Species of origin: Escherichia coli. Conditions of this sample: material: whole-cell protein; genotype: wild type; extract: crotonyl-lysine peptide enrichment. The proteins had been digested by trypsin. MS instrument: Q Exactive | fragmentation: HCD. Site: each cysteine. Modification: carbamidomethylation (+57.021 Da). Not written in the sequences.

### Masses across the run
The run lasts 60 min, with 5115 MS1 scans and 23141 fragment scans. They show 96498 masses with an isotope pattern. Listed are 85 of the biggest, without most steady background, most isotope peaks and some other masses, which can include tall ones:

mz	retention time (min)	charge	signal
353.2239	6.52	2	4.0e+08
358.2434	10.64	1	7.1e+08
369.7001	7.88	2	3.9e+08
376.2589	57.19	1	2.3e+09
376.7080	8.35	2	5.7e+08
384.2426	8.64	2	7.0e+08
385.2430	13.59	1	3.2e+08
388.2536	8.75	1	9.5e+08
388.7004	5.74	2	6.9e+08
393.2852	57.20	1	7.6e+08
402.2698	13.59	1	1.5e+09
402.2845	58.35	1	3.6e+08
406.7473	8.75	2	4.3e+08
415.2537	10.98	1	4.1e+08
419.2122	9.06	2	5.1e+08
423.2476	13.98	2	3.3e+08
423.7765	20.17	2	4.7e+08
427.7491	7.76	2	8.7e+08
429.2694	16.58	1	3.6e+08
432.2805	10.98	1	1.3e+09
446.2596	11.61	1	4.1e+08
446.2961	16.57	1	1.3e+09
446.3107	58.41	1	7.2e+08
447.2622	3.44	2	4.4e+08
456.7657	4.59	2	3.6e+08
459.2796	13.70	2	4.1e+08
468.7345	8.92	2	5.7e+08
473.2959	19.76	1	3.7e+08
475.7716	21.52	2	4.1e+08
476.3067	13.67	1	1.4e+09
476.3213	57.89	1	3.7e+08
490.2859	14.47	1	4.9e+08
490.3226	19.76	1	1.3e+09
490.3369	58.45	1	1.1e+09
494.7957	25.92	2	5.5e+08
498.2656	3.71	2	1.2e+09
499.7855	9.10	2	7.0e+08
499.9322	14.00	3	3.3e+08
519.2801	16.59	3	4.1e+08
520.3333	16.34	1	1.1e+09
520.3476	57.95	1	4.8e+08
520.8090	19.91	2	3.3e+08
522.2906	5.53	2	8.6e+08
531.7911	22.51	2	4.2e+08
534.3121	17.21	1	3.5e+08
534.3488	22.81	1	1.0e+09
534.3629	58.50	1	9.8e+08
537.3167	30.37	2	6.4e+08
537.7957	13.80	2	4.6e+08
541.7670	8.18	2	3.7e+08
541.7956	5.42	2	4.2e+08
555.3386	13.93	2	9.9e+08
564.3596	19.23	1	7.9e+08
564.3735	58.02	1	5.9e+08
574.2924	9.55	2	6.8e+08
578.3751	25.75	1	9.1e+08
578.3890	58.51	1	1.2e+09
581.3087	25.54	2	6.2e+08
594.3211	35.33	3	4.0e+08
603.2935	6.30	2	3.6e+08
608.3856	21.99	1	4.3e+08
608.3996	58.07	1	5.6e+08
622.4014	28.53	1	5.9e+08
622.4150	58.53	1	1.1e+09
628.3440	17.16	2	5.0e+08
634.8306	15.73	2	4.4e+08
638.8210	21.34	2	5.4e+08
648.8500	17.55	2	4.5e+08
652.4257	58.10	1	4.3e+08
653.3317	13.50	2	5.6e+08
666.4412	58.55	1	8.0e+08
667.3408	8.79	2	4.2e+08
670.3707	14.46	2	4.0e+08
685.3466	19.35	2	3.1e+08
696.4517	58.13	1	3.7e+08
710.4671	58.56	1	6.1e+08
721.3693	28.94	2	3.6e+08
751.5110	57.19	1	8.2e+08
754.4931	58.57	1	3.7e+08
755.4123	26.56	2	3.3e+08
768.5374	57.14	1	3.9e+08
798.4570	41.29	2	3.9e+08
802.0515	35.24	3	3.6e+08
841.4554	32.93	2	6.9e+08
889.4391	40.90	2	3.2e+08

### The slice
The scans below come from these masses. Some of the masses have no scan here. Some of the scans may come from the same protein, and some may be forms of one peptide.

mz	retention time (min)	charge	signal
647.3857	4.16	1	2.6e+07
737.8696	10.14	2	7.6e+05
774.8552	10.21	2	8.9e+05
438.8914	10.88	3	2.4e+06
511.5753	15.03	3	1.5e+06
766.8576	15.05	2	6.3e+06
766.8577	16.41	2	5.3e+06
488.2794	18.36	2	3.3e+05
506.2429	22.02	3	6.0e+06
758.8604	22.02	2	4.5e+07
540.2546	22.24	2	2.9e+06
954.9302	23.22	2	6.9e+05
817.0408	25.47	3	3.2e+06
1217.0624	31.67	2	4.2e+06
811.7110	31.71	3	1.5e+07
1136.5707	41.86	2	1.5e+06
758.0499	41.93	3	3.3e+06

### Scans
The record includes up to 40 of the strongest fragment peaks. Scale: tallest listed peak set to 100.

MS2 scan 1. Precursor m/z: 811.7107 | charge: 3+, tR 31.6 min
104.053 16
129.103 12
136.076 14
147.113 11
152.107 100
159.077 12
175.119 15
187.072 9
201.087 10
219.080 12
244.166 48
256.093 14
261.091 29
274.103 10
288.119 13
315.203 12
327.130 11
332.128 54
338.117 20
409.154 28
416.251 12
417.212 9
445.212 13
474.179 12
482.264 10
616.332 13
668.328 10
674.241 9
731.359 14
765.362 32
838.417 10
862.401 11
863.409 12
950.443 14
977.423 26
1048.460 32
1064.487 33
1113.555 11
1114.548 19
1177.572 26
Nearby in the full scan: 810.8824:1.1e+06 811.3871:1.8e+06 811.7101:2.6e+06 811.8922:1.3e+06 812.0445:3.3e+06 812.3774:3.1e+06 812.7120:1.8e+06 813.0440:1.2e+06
Peptide call: ADSAEVSMIPSTK[Crotonyl]ADMDAETAPK
Certainty: 0.99
From: Probable transcriptional regulatory protein YebC (yebC, P0A8A0)
Matched peaks: {"imm. M": 104.053, "y1-H2O": 129.103, "y1": 147.113, "a2": 159.077, "b2": 187.072, "y2": 244.166, "b3-H2O": 256.093, "b3": 274.103, "internal SAE": 288.119, "y3": 315.203, "b4-H2O": 327.130, "y4": 416.251, "b5": 474.179, "internal PSTK[Crotonyl]": 482.264, "y6": 616.332, "internal PSTK[Crotonyl]AD": 668.328, "y7": 731.359, "y14(2+)": 765.362, "y8": 862.401, "y8 13C": 863.409, "y9": 977.423, "y10": 1048.460}

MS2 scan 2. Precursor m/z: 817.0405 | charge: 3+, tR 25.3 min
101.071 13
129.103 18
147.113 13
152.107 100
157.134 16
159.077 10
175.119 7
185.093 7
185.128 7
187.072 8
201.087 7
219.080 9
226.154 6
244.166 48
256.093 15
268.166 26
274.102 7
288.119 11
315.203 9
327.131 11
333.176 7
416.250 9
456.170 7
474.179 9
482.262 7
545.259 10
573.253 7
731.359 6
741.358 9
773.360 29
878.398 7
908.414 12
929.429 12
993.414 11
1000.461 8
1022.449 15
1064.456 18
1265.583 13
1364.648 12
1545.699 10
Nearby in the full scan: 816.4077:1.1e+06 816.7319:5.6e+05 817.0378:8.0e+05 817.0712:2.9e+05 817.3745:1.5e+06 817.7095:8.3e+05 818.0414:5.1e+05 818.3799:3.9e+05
Compared with scan 1, this peptide measures about 15.99 Da heavier. The peaks in common include scan 1's b2, b3, b5, y1, y2, y3, y4 and y7. Shifted by that mass, divided by the ion's charge: scan 1's y8 to 878.398, y9 to 993.414, y10 to 1064.456, y14(2+) to 773.360.
Peptide call: ADSAEVSMIPSTK[Crotonyl]ADM[Oxidation]DAETAPK
Certainty: 0.99
From: Probable transcriptional regulatory protein YebC (yebC, P0A8A0)
Matched peaks: {"y1-H2O": 129.103, "y1": 147.113, "a2": 159.077, "internal PS": 185.093, "b2": 187.072, "internal AE": 201.087, "internal SM": 219.080, "y2-H2O": 226.154, "y2": 244.166, "b3-H2O": 256.093, "internal K[Crotonyl]A": 268.166, "b3": 274.102, "internal SAE": 288.119, "y3": 315.203, "b4-H2O": 327.131, "y4": 416.250, "b5-H2O": 456.170, "b5": 474.179, "internal PSTK[Crotonyl]": 482.262, "a6": 545.259, "b6": 573.253, "y7": 731.359, "y14-CH4SO(2+)": 741.358, "y14(2+)": 773.360, "y8": 878.398, "y9": 993.414, "y10-CH4SO": 1000.461, "y10": 1064.456, "y14": 1545.699}

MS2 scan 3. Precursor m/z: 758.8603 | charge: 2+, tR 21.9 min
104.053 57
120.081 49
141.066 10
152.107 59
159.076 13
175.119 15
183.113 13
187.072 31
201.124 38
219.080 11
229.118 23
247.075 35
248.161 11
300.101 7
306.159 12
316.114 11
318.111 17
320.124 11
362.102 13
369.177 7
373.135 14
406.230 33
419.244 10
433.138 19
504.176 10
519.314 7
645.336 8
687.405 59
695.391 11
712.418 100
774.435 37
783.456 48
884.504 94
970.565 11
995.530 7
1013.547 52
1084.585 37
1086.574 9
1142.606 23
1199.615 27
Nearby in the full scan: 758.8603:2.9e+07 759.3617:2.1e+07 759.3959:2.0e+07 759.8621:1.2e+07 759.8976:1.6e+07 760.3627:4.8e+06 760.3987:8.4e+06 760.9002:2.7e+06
Peptide call: ADMDAETAPK[Crotonyl]LMR
Certainty: 0.99
From: Probable transcriptional regulatory protein YebC (yebC, P0A8A0)
Matched peaks: {"imm. M": 104.053, "a2": 159.076, "y1": 175.119, "b2": 187.072, "internal DM-CO": 219.080, "internal DM": 247.075, "b3-H2O": 300.101, "y2": 306.159, "internal DAE": 316.114, "b3": 318.111, "internal DMD": 362.102, "y3": 419.244, "b4": 433.138, "b5": 504.176, "y5-NH3": 695.391, "y5": 712.418, "y6": 783.456, "y7": 884.504, "y8-H2O": 995.530, "y8": 1013.547, "y9": 1084.585, "y10": 1199.615}

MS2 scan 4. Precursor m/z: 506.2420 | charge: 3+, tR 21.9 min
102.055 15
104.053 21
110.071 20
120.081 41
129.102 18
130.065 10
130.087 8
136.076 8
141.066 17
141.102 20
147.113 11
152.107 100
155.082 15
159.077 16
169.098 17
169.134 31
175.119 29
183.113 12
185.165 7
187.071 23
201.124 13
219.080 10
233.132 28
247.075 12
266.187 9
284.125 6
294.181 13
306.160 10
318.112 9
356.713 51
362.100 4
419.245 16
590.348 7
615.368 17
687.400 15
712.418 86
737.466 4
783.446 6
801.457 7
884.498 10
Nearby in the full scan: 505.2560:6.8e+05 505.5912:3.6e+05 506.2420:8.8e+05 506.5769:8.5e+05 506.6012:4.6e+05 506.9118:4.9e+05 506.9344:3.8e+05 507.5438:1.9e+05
The same neutral mass as scan 3, in a different charge state and at about the same time. Recurring here: scan 3's b2, b3, y1, y2, y3, y5 and y7.
Peptide call: ADMDAETAPK[Crotonyl]LMR
Certainty: 0.99
From: Probable transcriptional regulatory protein YebC (yebC, P0A8A0)
Matched peaks: {"imm. E": 102.055, "imm. M": 104.053, "a2": 159.077, "y1": 175.119, "b2": 187.071, "y2": 306.160, "b3": 318.112, "y5(2+)": 356.713, "internal DMD": 362.100, "y3": 419.245, "y4": 615.368, "y5": 712.418, "y7": 884.498}

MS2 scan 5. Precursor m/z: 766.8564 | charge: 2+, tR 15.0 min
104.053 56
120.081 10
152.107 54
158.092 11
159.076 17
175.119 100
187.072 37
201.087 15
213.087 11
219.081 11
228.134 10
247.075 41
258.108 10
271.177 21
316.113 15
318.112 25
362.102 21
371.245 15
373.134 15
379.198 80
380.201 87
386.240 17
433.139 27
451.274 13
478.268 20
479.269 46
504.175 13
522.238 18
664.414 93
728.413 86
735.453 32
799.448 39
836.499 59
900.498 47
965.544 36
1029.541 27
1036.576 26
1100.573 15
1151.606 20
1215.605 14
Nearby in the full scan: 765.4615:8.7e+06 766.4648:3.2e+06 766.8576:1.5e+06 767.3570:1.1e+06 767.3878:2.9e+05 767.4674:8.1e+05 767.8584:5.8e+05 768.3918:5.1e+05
Compared with scan 3, the neutral mass is about 15.99 Da heavier. Shared peaks include scan 3's b2, b3, b4, b5 and y1. Shifted by that mass: scan 3's y5 to 728.413, y6 to 799.448, y7 to 900.498, y8 to 1029.541, y9 to 1100.573.
Peptide call: ADMDAETAPK[Crotonyl]LM[Oxidation]R
Certainty: 0.99
From: Probable transcriptional regulatory protein YebC (yebC, P0A8A0)
Matched peaks: {"imm. M": 104.053, "y1-NH3": 158.092, "a2": 159.076, "y1": 175.119, "b2": 187.072, "internal DAE": 316.113, "b3": 318.112, "internal DMD": 362.102, "b4": 433.139, "b5": 504.175, "y5-CH4SO": 664.414, "y5": 728.413, "y6-CH4SO": 735.453, "y6": 799.448, "y7-CH4SO": 836.499, "y7": 900.498, "y8-CH4SO": 965.544, "y8": 1029.541, "y9-CH4SO": 1036.576, "y9": 1100.573, "y10-CH4SO": 1151.606, "y10": 1215.605}

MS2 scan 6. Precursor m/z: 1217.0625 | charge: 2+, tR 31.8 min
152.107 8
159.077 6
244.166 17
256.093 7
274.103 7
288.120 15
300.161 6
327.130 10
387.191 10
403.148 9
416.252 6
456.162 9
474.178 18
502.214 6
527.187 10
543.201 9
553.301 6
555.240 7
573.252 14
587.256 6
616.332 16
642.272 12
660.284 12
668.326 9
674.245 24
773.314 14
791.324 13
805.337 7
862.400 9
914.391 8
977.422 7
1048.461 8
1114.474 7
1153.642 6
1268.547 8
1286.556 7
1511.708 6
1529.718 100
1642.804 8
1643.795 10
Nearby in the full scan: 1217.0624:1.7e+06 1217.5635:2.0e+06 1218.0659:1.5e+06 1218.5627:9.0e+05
The same neutral mass as scan 1, in a different charge state and at about the same time. The peaks in common include that scan's b3, b5, y2, y4, y6, y8, y9 and y10.
Peptide call: ADSAEVSMIPSTK[Crotonyl]ADMDAETAPK
Certainty: 0.99
From: Probable transcriptional regulatory protein YebC (yebC, P0A8A0)
Matched peaks: {"a2": 159.077, "y2": 244.166, "b3-H2O": 256.093, "b3": 274.103, "internal SAE": 288.120, "b4-H2O": 327.130, "internal SAEV": 387.191, "internal DSAE": 403.148, "y4": 416.252, "b5": 474.178, "internal PSTK[Crotonyl]A": 553.301, "b6-H2O": 555.240, "b6": 573.252, "y6": 616.332, "b7-H2O": 642.272, "b7": 660.284, "internal PSTK[Crotonyl]AD": 668.326, "b8-H2O": 773.314, "b8": 791.324, "y8": 862.400, "y9": 977.422, "y10": 1048.461, "y14-H2O": 1511.708, "y14": 1529.718, "y15": 1642.804, "y15 13C": 1643.795}

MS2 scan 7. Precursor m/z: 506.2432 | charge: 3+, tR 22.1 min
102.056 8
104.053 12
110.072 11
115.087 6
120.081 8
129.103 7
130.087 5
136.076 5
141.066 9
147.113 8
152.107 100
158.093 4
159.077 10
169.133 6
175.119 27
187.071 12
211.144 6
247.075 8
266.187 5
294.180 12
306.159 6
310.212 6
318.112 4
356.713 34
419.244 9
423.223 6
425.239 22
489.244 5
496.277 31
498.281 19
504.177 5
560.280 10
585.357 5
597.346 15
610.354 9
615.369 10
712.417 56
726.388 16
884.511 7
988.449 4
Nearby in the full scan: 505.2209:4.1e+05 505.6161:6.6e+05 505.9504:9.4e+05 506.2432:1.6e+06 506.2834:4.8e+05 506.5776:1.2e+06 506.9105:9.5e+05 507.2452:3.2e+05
The same neutral mass as scan 3, at another charge and at about the same time. Shared peaks include scan 3's b2, b3, b5, y1, y2, y3, y5 and y7.
Peptide call: ADMDAETAPK[Crotonyl]LMR
Certainty: 0.99
From: Probable transcriptional regulatory protein YebC (yebC, P0A8A0)
Matched peaks: {"imm. E": 102.056, "imm. M": 104.053, "y1-NH3": 158.093, "a2": 159.077, "y1": 175.119, "b2": 187.071, "y2": 306.159, "b3": 318.112, "y5(2+)": 356.713, "y3": 419.244, "b5": 504.177, "y4": 615.369, "y5": 712.417, "y7": 884.511}

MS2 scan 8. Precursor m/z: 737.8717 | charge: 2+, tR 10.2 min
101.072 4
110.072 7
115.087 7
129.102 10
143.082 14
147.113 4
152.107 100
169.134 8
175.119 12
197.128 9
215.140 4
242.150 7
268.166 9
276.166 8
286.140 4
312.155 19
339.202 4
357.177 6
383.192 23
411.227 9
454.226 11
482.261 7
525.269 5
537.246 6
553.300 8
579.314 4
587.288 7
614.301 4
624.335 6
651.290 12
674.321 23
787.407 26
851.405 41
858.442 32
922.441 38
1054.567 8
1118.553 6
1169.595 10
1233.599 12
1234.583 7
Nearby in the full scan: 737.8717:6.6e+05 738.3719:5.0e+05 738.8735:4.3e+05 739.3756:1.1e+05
Peptide call: AAVDK[Crotonyl]ALSNNM[Oxidation]TR
Certainty: 0.99
From: Probable transcriptional regulatory protein YebC (yebC, P0A8A0)
Matched peaks: {"a2": 115.087, "b2": 143.082, "y1": 175.119, "b3": 242.150, "y2": 276.166, "internal AVD": 286.140, "b4": 357.177, "internal DK[Crotonyl]A": 383.192, "internal VDK[Crotonyl]": 411.227, "internal AVDK[Crotonyl]": 482.261, "y4": 537.246, "b5": 553.300, "y5-CH4SO": 587.288, "b6": 624.335, "y5": 651.290, "y6-CH4SO": 674.321, "y7-CH4SO": 787.407, "y7": 851.405, "y8-CH4SO": 858.442, "y8": 922.441, "y9-CH4SO": 1054.567, "y9": 1118.553, "y10-CH4SO": 1169.595, "y10": 1233.599}

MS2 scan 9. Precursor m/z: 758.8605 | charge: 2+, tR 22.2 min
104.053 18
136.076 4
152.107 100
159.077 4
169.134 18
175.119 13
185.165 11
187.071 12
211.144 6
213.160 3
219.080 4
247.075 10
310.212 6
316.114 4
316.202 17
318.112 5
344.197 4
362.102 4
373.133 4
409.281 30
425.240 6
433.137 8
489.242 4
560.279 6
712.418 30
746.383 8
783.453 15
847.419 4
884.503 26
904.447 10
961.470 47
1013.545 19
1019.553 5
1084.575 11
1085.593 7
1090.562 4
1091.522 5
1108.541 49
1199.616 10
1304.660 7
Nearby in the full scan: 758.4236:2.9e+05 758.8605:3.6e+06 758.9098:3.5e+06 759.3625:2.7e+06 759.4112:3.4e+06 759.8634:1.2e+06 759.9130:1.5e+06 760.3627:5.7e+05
Same precursor as scan 3 and at about the same time. The peaks in common include that scan's b4, y1, y5, y6, y7, y8, y9 and y10.
Peptide call: ADMDAETAPK[Crotonyl]LMR
Certainty: 0.99
From: Probable transcriptional regulatory protein YebC (yebC, P0A8A0)
Matched peaks: {"imm. M": 104.053, "a2": 159.077, "y1": 175.119, "b2": 187.071, "internal DAE": 316.114, "b3": 318.112, "internal DMD": 362.102, "b4": 433.137, "y5": 712.418, "y6": 783.453, "y7": 884.503, "y8": 1013.545, "y9": 1084.575, "y10": 1199.616}

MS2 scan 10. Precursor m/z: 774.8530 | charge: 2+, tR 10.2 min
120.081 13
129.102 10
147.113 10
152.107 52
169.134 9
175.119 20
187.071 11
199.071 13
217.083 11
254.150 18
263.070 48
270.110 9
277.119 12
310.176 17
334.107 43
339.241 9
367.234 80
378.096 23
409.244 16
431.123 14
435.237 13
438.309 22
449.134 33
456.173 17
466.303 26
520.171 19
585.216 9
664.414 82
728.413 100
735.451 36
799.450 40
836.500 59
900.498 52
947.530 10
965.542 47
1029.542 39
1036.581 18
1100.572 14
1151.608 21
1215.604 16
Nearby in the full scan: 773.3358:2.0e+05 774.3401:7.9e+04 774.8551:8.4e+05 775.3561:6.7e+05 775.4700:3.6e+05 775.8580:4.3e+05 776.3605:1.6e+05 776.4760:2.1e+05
Compared with scan 5, the neutral mass is about 15.99 Da heavier. Recurring here: scan 5's b2, y1, y5, y6, y7, y8, y9 and y10. Shifted by that mass: scan 5's b3 to 334.107, b4 to 449.134, b5 to 520.171.
Peptide call: ADM[Oxidation]DAETAPK[Crotonyl]LM[Oxidation]R
Certainty: 0.99
From: Probable transcriptional regulatory protein YebC (yebC, P0A8A0)
Matched peaks: {"y1": 175.119, "b2": 187.071, "b3-CH4SO": 270.110, "b3": 334.107, "internal DM[Oxidation]D": 378.096, "b4-H2O": 431.123, "y3": 435.237, "b4": 449.134, "b5-CH4SO": 456.173, "b5": 520.171, "b6-CH4SO": 585.216, "y5-CH4SO": 664.414, "y5": 728.413, "y6-CH4SO": 735.451, "y6": 799.450, "y7-CH4SO": 836.500, "y7": 900.498, "y8-CH4SO": 965.542, "y8": 1029.542, "y9-CH4SO": 1036.581, "y9": 1100.572, "y10-CH4SO": 1151.608, "y10": 1215.604}

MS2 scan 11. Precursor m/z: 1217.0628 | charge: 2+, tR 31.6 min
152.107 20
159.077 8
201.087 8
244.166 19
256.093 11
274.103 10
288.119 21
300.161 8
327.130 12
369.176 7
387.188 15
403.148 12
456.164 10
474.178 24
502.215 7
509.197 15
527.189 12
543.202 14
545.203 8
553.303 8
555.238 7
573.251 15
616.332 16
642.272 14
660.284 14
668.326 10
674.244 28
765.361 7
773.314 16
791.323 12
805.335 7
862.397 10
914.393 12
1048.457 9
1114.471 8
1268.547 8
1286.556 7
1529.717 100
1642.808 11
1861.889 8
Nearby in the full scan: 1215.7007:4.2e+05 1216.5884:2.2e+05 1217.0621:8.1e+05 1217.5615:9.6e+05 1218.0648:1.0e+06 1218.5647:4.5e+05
Same precursor as scan 6 and at about the same time. Recurring here: scan 6's b7, b8, y2, y6, y8, y10, y14 and y15.
Peptide call: ADSAEVSMIPSTK[Crotonyl]ADMDAETAPK
Certainty: 0.90
From: Probable transcriptional regulatory protein YebC (yebC, P0A8A0)
Matched peaks: {"a2": 159.077, "internal AE": 201.087, "y2": 244.166, "b3-H2O": 256.093, "b3": 274.103, "internal SAE": 288.119, "b4-H2O": 327.130, "internal SAEV": 387.188, "internal DSAE": 403.148, "b5": 474.178, "b6-H2O": 555.238, "b6": 573.251, "y6": 616.332, "b7-H2O": 642.272, "b7": 660.284, "internal PSTK[Crotonyl]AD": 668.326, "y14(2+)": 765.361, "b8-H2O": 773.314, "b8": 791.323, "y8": 862.397, "y10": 1048.457, "y14": 1529.717, "y15": 1642.808}

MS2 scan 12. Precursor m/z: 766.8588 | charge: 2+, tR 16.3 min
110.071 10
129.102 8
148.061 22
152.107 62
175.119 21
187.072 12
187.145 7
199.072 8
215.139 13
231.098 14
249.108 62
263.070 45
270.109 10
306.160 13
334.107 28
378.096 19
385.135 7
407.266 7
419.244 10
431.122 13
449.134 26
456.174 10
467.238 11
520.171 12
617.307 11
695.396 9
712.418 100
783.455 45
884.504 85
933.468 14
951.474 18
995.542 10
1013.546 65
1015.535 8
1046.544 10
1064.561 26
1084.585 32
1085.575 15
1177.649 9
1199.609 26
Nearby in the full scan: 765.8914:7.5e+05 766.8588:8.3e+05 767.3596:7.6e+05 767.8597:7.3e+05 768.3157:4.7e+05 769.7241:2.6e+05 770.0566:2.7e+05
Compared with scan 10, this peptide measures about 15.99 Da lighter. The peaks in common include scan 10's b2, b3, b4, b5 and y1. Moved by the same mass: scan 10's y3 to 419.244, y5 to 712.418, y6 to 783.455, y7 to 884.504, y8 to 1013.546.
Peptide call: ADM[Oxidation]DAETAPK[Crotonyl]LMR
Certainty: 0.99
From: Probable transcriptional regulatory protein YebC (yebC, P0A8A0)
Matched peaks: {"y1": 175.119, "b2": 187.072, "internal ET": 231.098, "internal DM[Oxidation]": 263.070, "b3-CH4SO": 270.109, "y2": 306.160, "b3": 334.107, "internal DM[Oxidation]D": 378.096, "b4-CH4SO": 385.135, "internal PK[Crotonyl]L": 407.266, "y3": 419.244, "b4-H2O": 431.122, "b4": 449.134, "b5-CH4SO": 456.174, "b5": 520.171, "y5-NH3": 695.396, "y5": 712.418, "y6": 783.455, "y7": 884.504, "y8-H2O": 995.542, "y8": 1013.546, "y9": 1084.585, "y10": 1199.609}

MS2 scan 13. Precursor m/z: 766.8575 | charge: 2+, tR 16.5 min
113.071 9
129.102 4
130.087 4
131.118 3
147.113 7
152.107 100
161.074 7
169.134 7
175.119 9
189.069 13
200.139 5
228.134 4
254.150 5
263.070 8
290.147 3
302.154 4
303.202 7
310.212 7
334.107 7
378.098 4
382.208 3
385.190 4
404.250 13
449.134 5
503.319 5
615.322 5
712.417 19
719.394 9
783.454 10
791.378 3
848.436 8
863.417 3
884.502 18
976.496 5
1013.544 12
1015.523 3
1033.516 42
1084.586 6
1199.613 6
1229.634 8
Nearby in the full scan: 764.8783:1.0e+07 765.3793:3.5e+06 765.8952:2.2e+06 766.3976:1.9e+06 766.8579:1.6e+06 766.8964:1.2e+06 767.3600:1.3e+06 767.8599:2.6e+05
The same precursor as scan 12 and at about the same time. The peaks in common include that scan's b4, y1, y5, y6, y7, y8, y9 and y10.
Peptide call: ADM[Oxidation]DAETAPK[Crotonyl]LMR
Certainty: 0.99
From: Probable transcriptional regulatory protein YebC (yebC, P0A8A0)
Matched peaks: {"y1": 175.119, "b3": 334.107, "internal DM[Oxidation]D": 378.098, "b4": 449.134, "y5": 712.417, "y6": 783.454, "y7": 884.502, "y8": 1013.544, "y9": 1084.586, "y10": 1199.613}

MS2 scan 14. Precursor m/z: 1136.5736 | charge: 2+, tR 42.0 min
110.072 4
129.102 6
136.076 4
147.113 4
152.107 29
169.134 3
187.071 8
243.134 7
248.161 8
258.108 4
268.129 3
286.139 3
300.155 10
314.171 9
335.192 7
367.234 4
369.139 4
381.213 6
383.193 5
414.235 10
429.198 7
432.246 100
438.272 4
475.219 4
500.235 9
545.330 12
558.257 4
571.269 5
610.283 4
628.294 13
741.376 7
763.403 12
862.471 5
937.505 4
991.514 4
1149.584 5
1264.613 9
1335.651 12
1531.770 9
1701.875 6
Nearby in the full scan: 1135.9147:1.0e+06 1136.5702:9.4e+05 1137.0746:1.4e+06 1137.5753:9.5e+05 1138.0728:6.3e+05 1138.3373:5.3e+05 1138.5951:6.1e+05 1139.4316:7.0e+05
Peptide call: DALEAAGLK[Crotonyl]ADSAEVSMIPSTK
Certainty: 0.99
From: Probable transcriptional regulatory protein YebC (yebC, P0A8A0)
Matched peaks: {"y1-H2O": 129.102, "y1": 147.113, "b2": 187.071, "internal LE": 243.134, "y2": 248.161, "internal PST-H2O": 268.129, "internal PST": 286.139, "b3": 300.155, "internal ALE": 314.171, "y3": 335.192, "internal GLK[Crotonyl]": 367.234, "internal K[Crotonyl]AD": 383.193, "y4-H2O": 414.235, "b4": 429.198, "y4": 432.246, "internal AGLK[Crotonyl]": 438.272, "b5": 500.235, "y5": 545.330, "b6": 571.269, "b7-H2O": 610.283, "b7": 628.294, "b8": 741.376, "y7": 763.403, "y8": 862.471, "b9": 937.505, "y9": 991.514, "y11": 1149.584, "y12": 1264.613, "y13": 1335.651, "y14": 1531.770, "y16": 1701.875}

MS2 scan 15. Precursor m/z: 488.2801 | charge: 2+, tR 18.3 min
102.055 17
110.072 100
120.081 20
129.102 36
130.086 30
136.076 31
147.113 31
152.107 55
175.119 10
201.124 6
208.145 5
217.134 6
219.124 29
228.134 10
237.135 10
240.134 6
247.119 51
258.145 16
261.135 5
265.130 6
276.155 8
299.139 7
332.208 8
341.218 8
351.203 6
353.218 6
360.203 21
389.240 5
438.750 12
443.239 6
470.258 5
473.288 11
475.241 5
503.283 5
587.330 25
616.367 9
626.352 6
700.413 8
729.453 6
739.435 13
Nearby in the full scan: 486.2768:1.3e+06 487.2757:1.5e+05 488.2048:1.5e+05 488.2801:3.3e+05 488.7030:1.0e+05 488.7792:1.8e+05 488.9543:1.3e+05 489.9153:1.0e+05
Peptide call: K[Crotonyl]GVISFEK
Certainty: 0.90
From: Probable transcriptional regulatory protein YebC (yebC, P0A8A0)
Matched peaks: {"imm. E": 102.055, "imm. F": 120.081, "y1-H2O": 129.102, "y1-NH3": 130.086, "y1": 147.113, "y4-NH3(2+)": 247.119, "y2-H2O": 258.145, "y2": 276.155, "b3": 353.218, "b6": 700.413}

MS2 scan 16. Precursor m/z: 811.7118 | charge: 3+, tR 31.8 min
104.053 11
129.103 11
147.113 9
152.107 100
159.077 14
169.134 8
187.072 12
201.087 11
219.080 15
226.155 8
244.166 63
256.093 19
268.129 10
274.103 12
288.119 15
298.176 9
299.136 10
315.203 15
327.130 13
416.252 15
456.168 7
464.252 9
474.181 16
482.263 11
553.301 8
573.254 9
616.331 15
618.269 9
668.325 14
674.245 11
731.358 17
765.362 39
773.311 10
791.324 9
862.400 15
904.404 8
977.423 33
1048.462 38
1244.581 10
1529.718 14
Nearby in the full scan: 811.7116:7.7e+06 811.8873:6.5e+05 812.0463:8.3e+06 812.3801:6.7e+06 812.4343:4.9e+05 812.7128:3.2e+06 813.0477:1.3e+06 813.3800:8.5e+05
The same neutral mass as scan 11, at another charge and at about the same time. The peaks in common include scan 11's b6, b8, y2, y6, y8, y10, y14 and y14(2+).
Peptide call: ADSAEVSMIPSTK[Crotonyl]ADMDAETAPK
Certainty: 0.99
From: Probable transcriptional regulatory protein YebC (yebC, P0A8A0)
Matched peaks: {"imm. M": 104.053, "y1-H2O": 129.103, "y1": 147.113, "a2": 159.077, "b2": 187.072, "internal AE": 201.087, "internal SM": 219.080, "y2-H2O": 226.155, "y2": 244.166, "b3-H2O": 256.093, "b3": 274.103, "internal SAE": 288.119, "y3-NH3": 298.176, "y3": 315.203, "b4-H2O": 327.130, "y4": 416.252, "b5-H2O": 456.168, "b5": 474.181, "internal PSTK[Crotonyl]": 482.263, "internal PSTK[Crotonyl]A": 553.301, "b6": 573.254, "y6": 616.331, "internal PSTK[Crotonyl]AD": 668.325, "y7": 731.358, "y14(2+)": 765.362, "b8-H2O": 773.311, "b8": 791.324, "y8": 862.400, "b9": 904.404, "y9": 977.423, "y10": 1048.462, "y11": 1244.581, "y14": 1529.718}

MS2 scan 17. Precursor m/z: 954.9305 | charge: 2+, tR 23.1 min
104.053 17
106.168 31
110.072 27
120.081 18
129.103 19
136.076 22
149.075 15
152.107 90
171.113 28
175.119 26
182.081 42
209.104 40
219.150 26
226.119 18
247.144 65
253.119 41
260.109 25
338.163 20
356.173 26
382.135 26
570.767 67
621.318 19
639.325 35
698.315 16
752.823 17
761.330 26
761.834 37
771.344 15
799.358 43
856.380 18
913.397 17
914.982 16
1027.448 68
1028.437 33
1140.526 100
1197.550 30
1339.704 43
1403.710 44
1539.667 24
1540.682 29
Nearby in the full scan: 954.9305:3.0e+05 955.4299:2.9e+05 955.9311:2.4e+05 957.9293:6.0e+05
Peptide call: HAFSK[Crotonyl]CGGNLGTDGSVAY
Certainty: 0.90
From: Probable transcriptional regulatory protein YebC (yebC, P0A8A0)
Matched peaks: {"imm. H": 110.072, "imm. F": 120.081, "imm. Y": 136.076, "internal LG": 171.113, "y1": 182.081, "b2": 209.104, "y2": 253.119, "b3-H2O": 338.163, "b3": 356.173, "b10(2+)": 570.767, "b5-H2O": 621.318, "b5": 639.325, "b13-H2O(2+)": 698.315, "b6": 799.358, "b7": 856.380, "b8": 913.397, "b9": 1027.448, "b10": 1140.526, "b11": 1197.550, "b15-H2O": 1539.667, "b15-H2O 13C": 1540.682}

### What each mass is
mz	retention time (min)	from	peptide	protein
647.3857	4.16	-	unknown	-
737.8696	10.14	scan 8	AAVDK[Crotonyl]ALSNNM[Oxidation]TR	yebC
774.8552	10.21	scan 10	ADM[Oxidation]DAETAPK[Crotonyl]LM[Oxidation]R	yebC
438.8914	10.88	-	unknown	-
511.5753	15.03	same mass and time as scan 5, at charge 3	ADMDAETAPK[Crotonyl]LM[Oxidation]R	yebC
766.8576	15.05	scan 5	ADMDAETAPK[Crotonyl]LM[Oxidation]R	yebC
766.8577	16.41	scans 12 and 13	ADM[Oxidation]DAETAPK[Crotonyl]LMR	yebC
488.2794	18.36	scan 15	K[Crotonyl]GVISFEK	yebC
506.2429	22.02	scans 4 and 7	ADMDAETAPK[Crotonyl]LMR	yebC
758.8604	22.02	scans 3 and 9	ADMDAETAPK[Crotonyl]LMR	yebC
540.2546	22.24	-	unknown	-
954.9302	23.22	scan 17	HAFSK[Crotonyl]CGGNLGTDGSVAY	yebC
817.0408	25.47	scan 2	ADSAEVSMIPSTK[Crotonyl]ADM[Oxidation]DAETAPK	yebC
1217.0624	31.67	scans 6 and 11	ADSAEVSMIPSTK[Crotonyl]ADMDAETAPK	yebC
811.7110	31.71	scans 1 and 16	ADSAEVSMIPSTK[Crotonyl]ADMDAETAPK	yebC
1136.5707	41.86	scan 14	DALEAAGLK[Crotonyl]ADSAEVSMIPSTK	yebC
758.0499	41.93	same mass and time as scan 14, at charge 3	DALEAAGLK[Crotonyl]ADSAEVSMIPSTK	yebC

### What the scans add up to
- Scans 1, 2, 3, 4, 5, 6, 7, 8, 9, 10, 11, 12, 13, 14, 15, 16 and 17: 6 peptides of Probable transcriptional regulatory protein YebC (yebC, P0A8A0). These scans cover residues 51-63, 115-132, 137-144 and 184-218 of its 246 residues.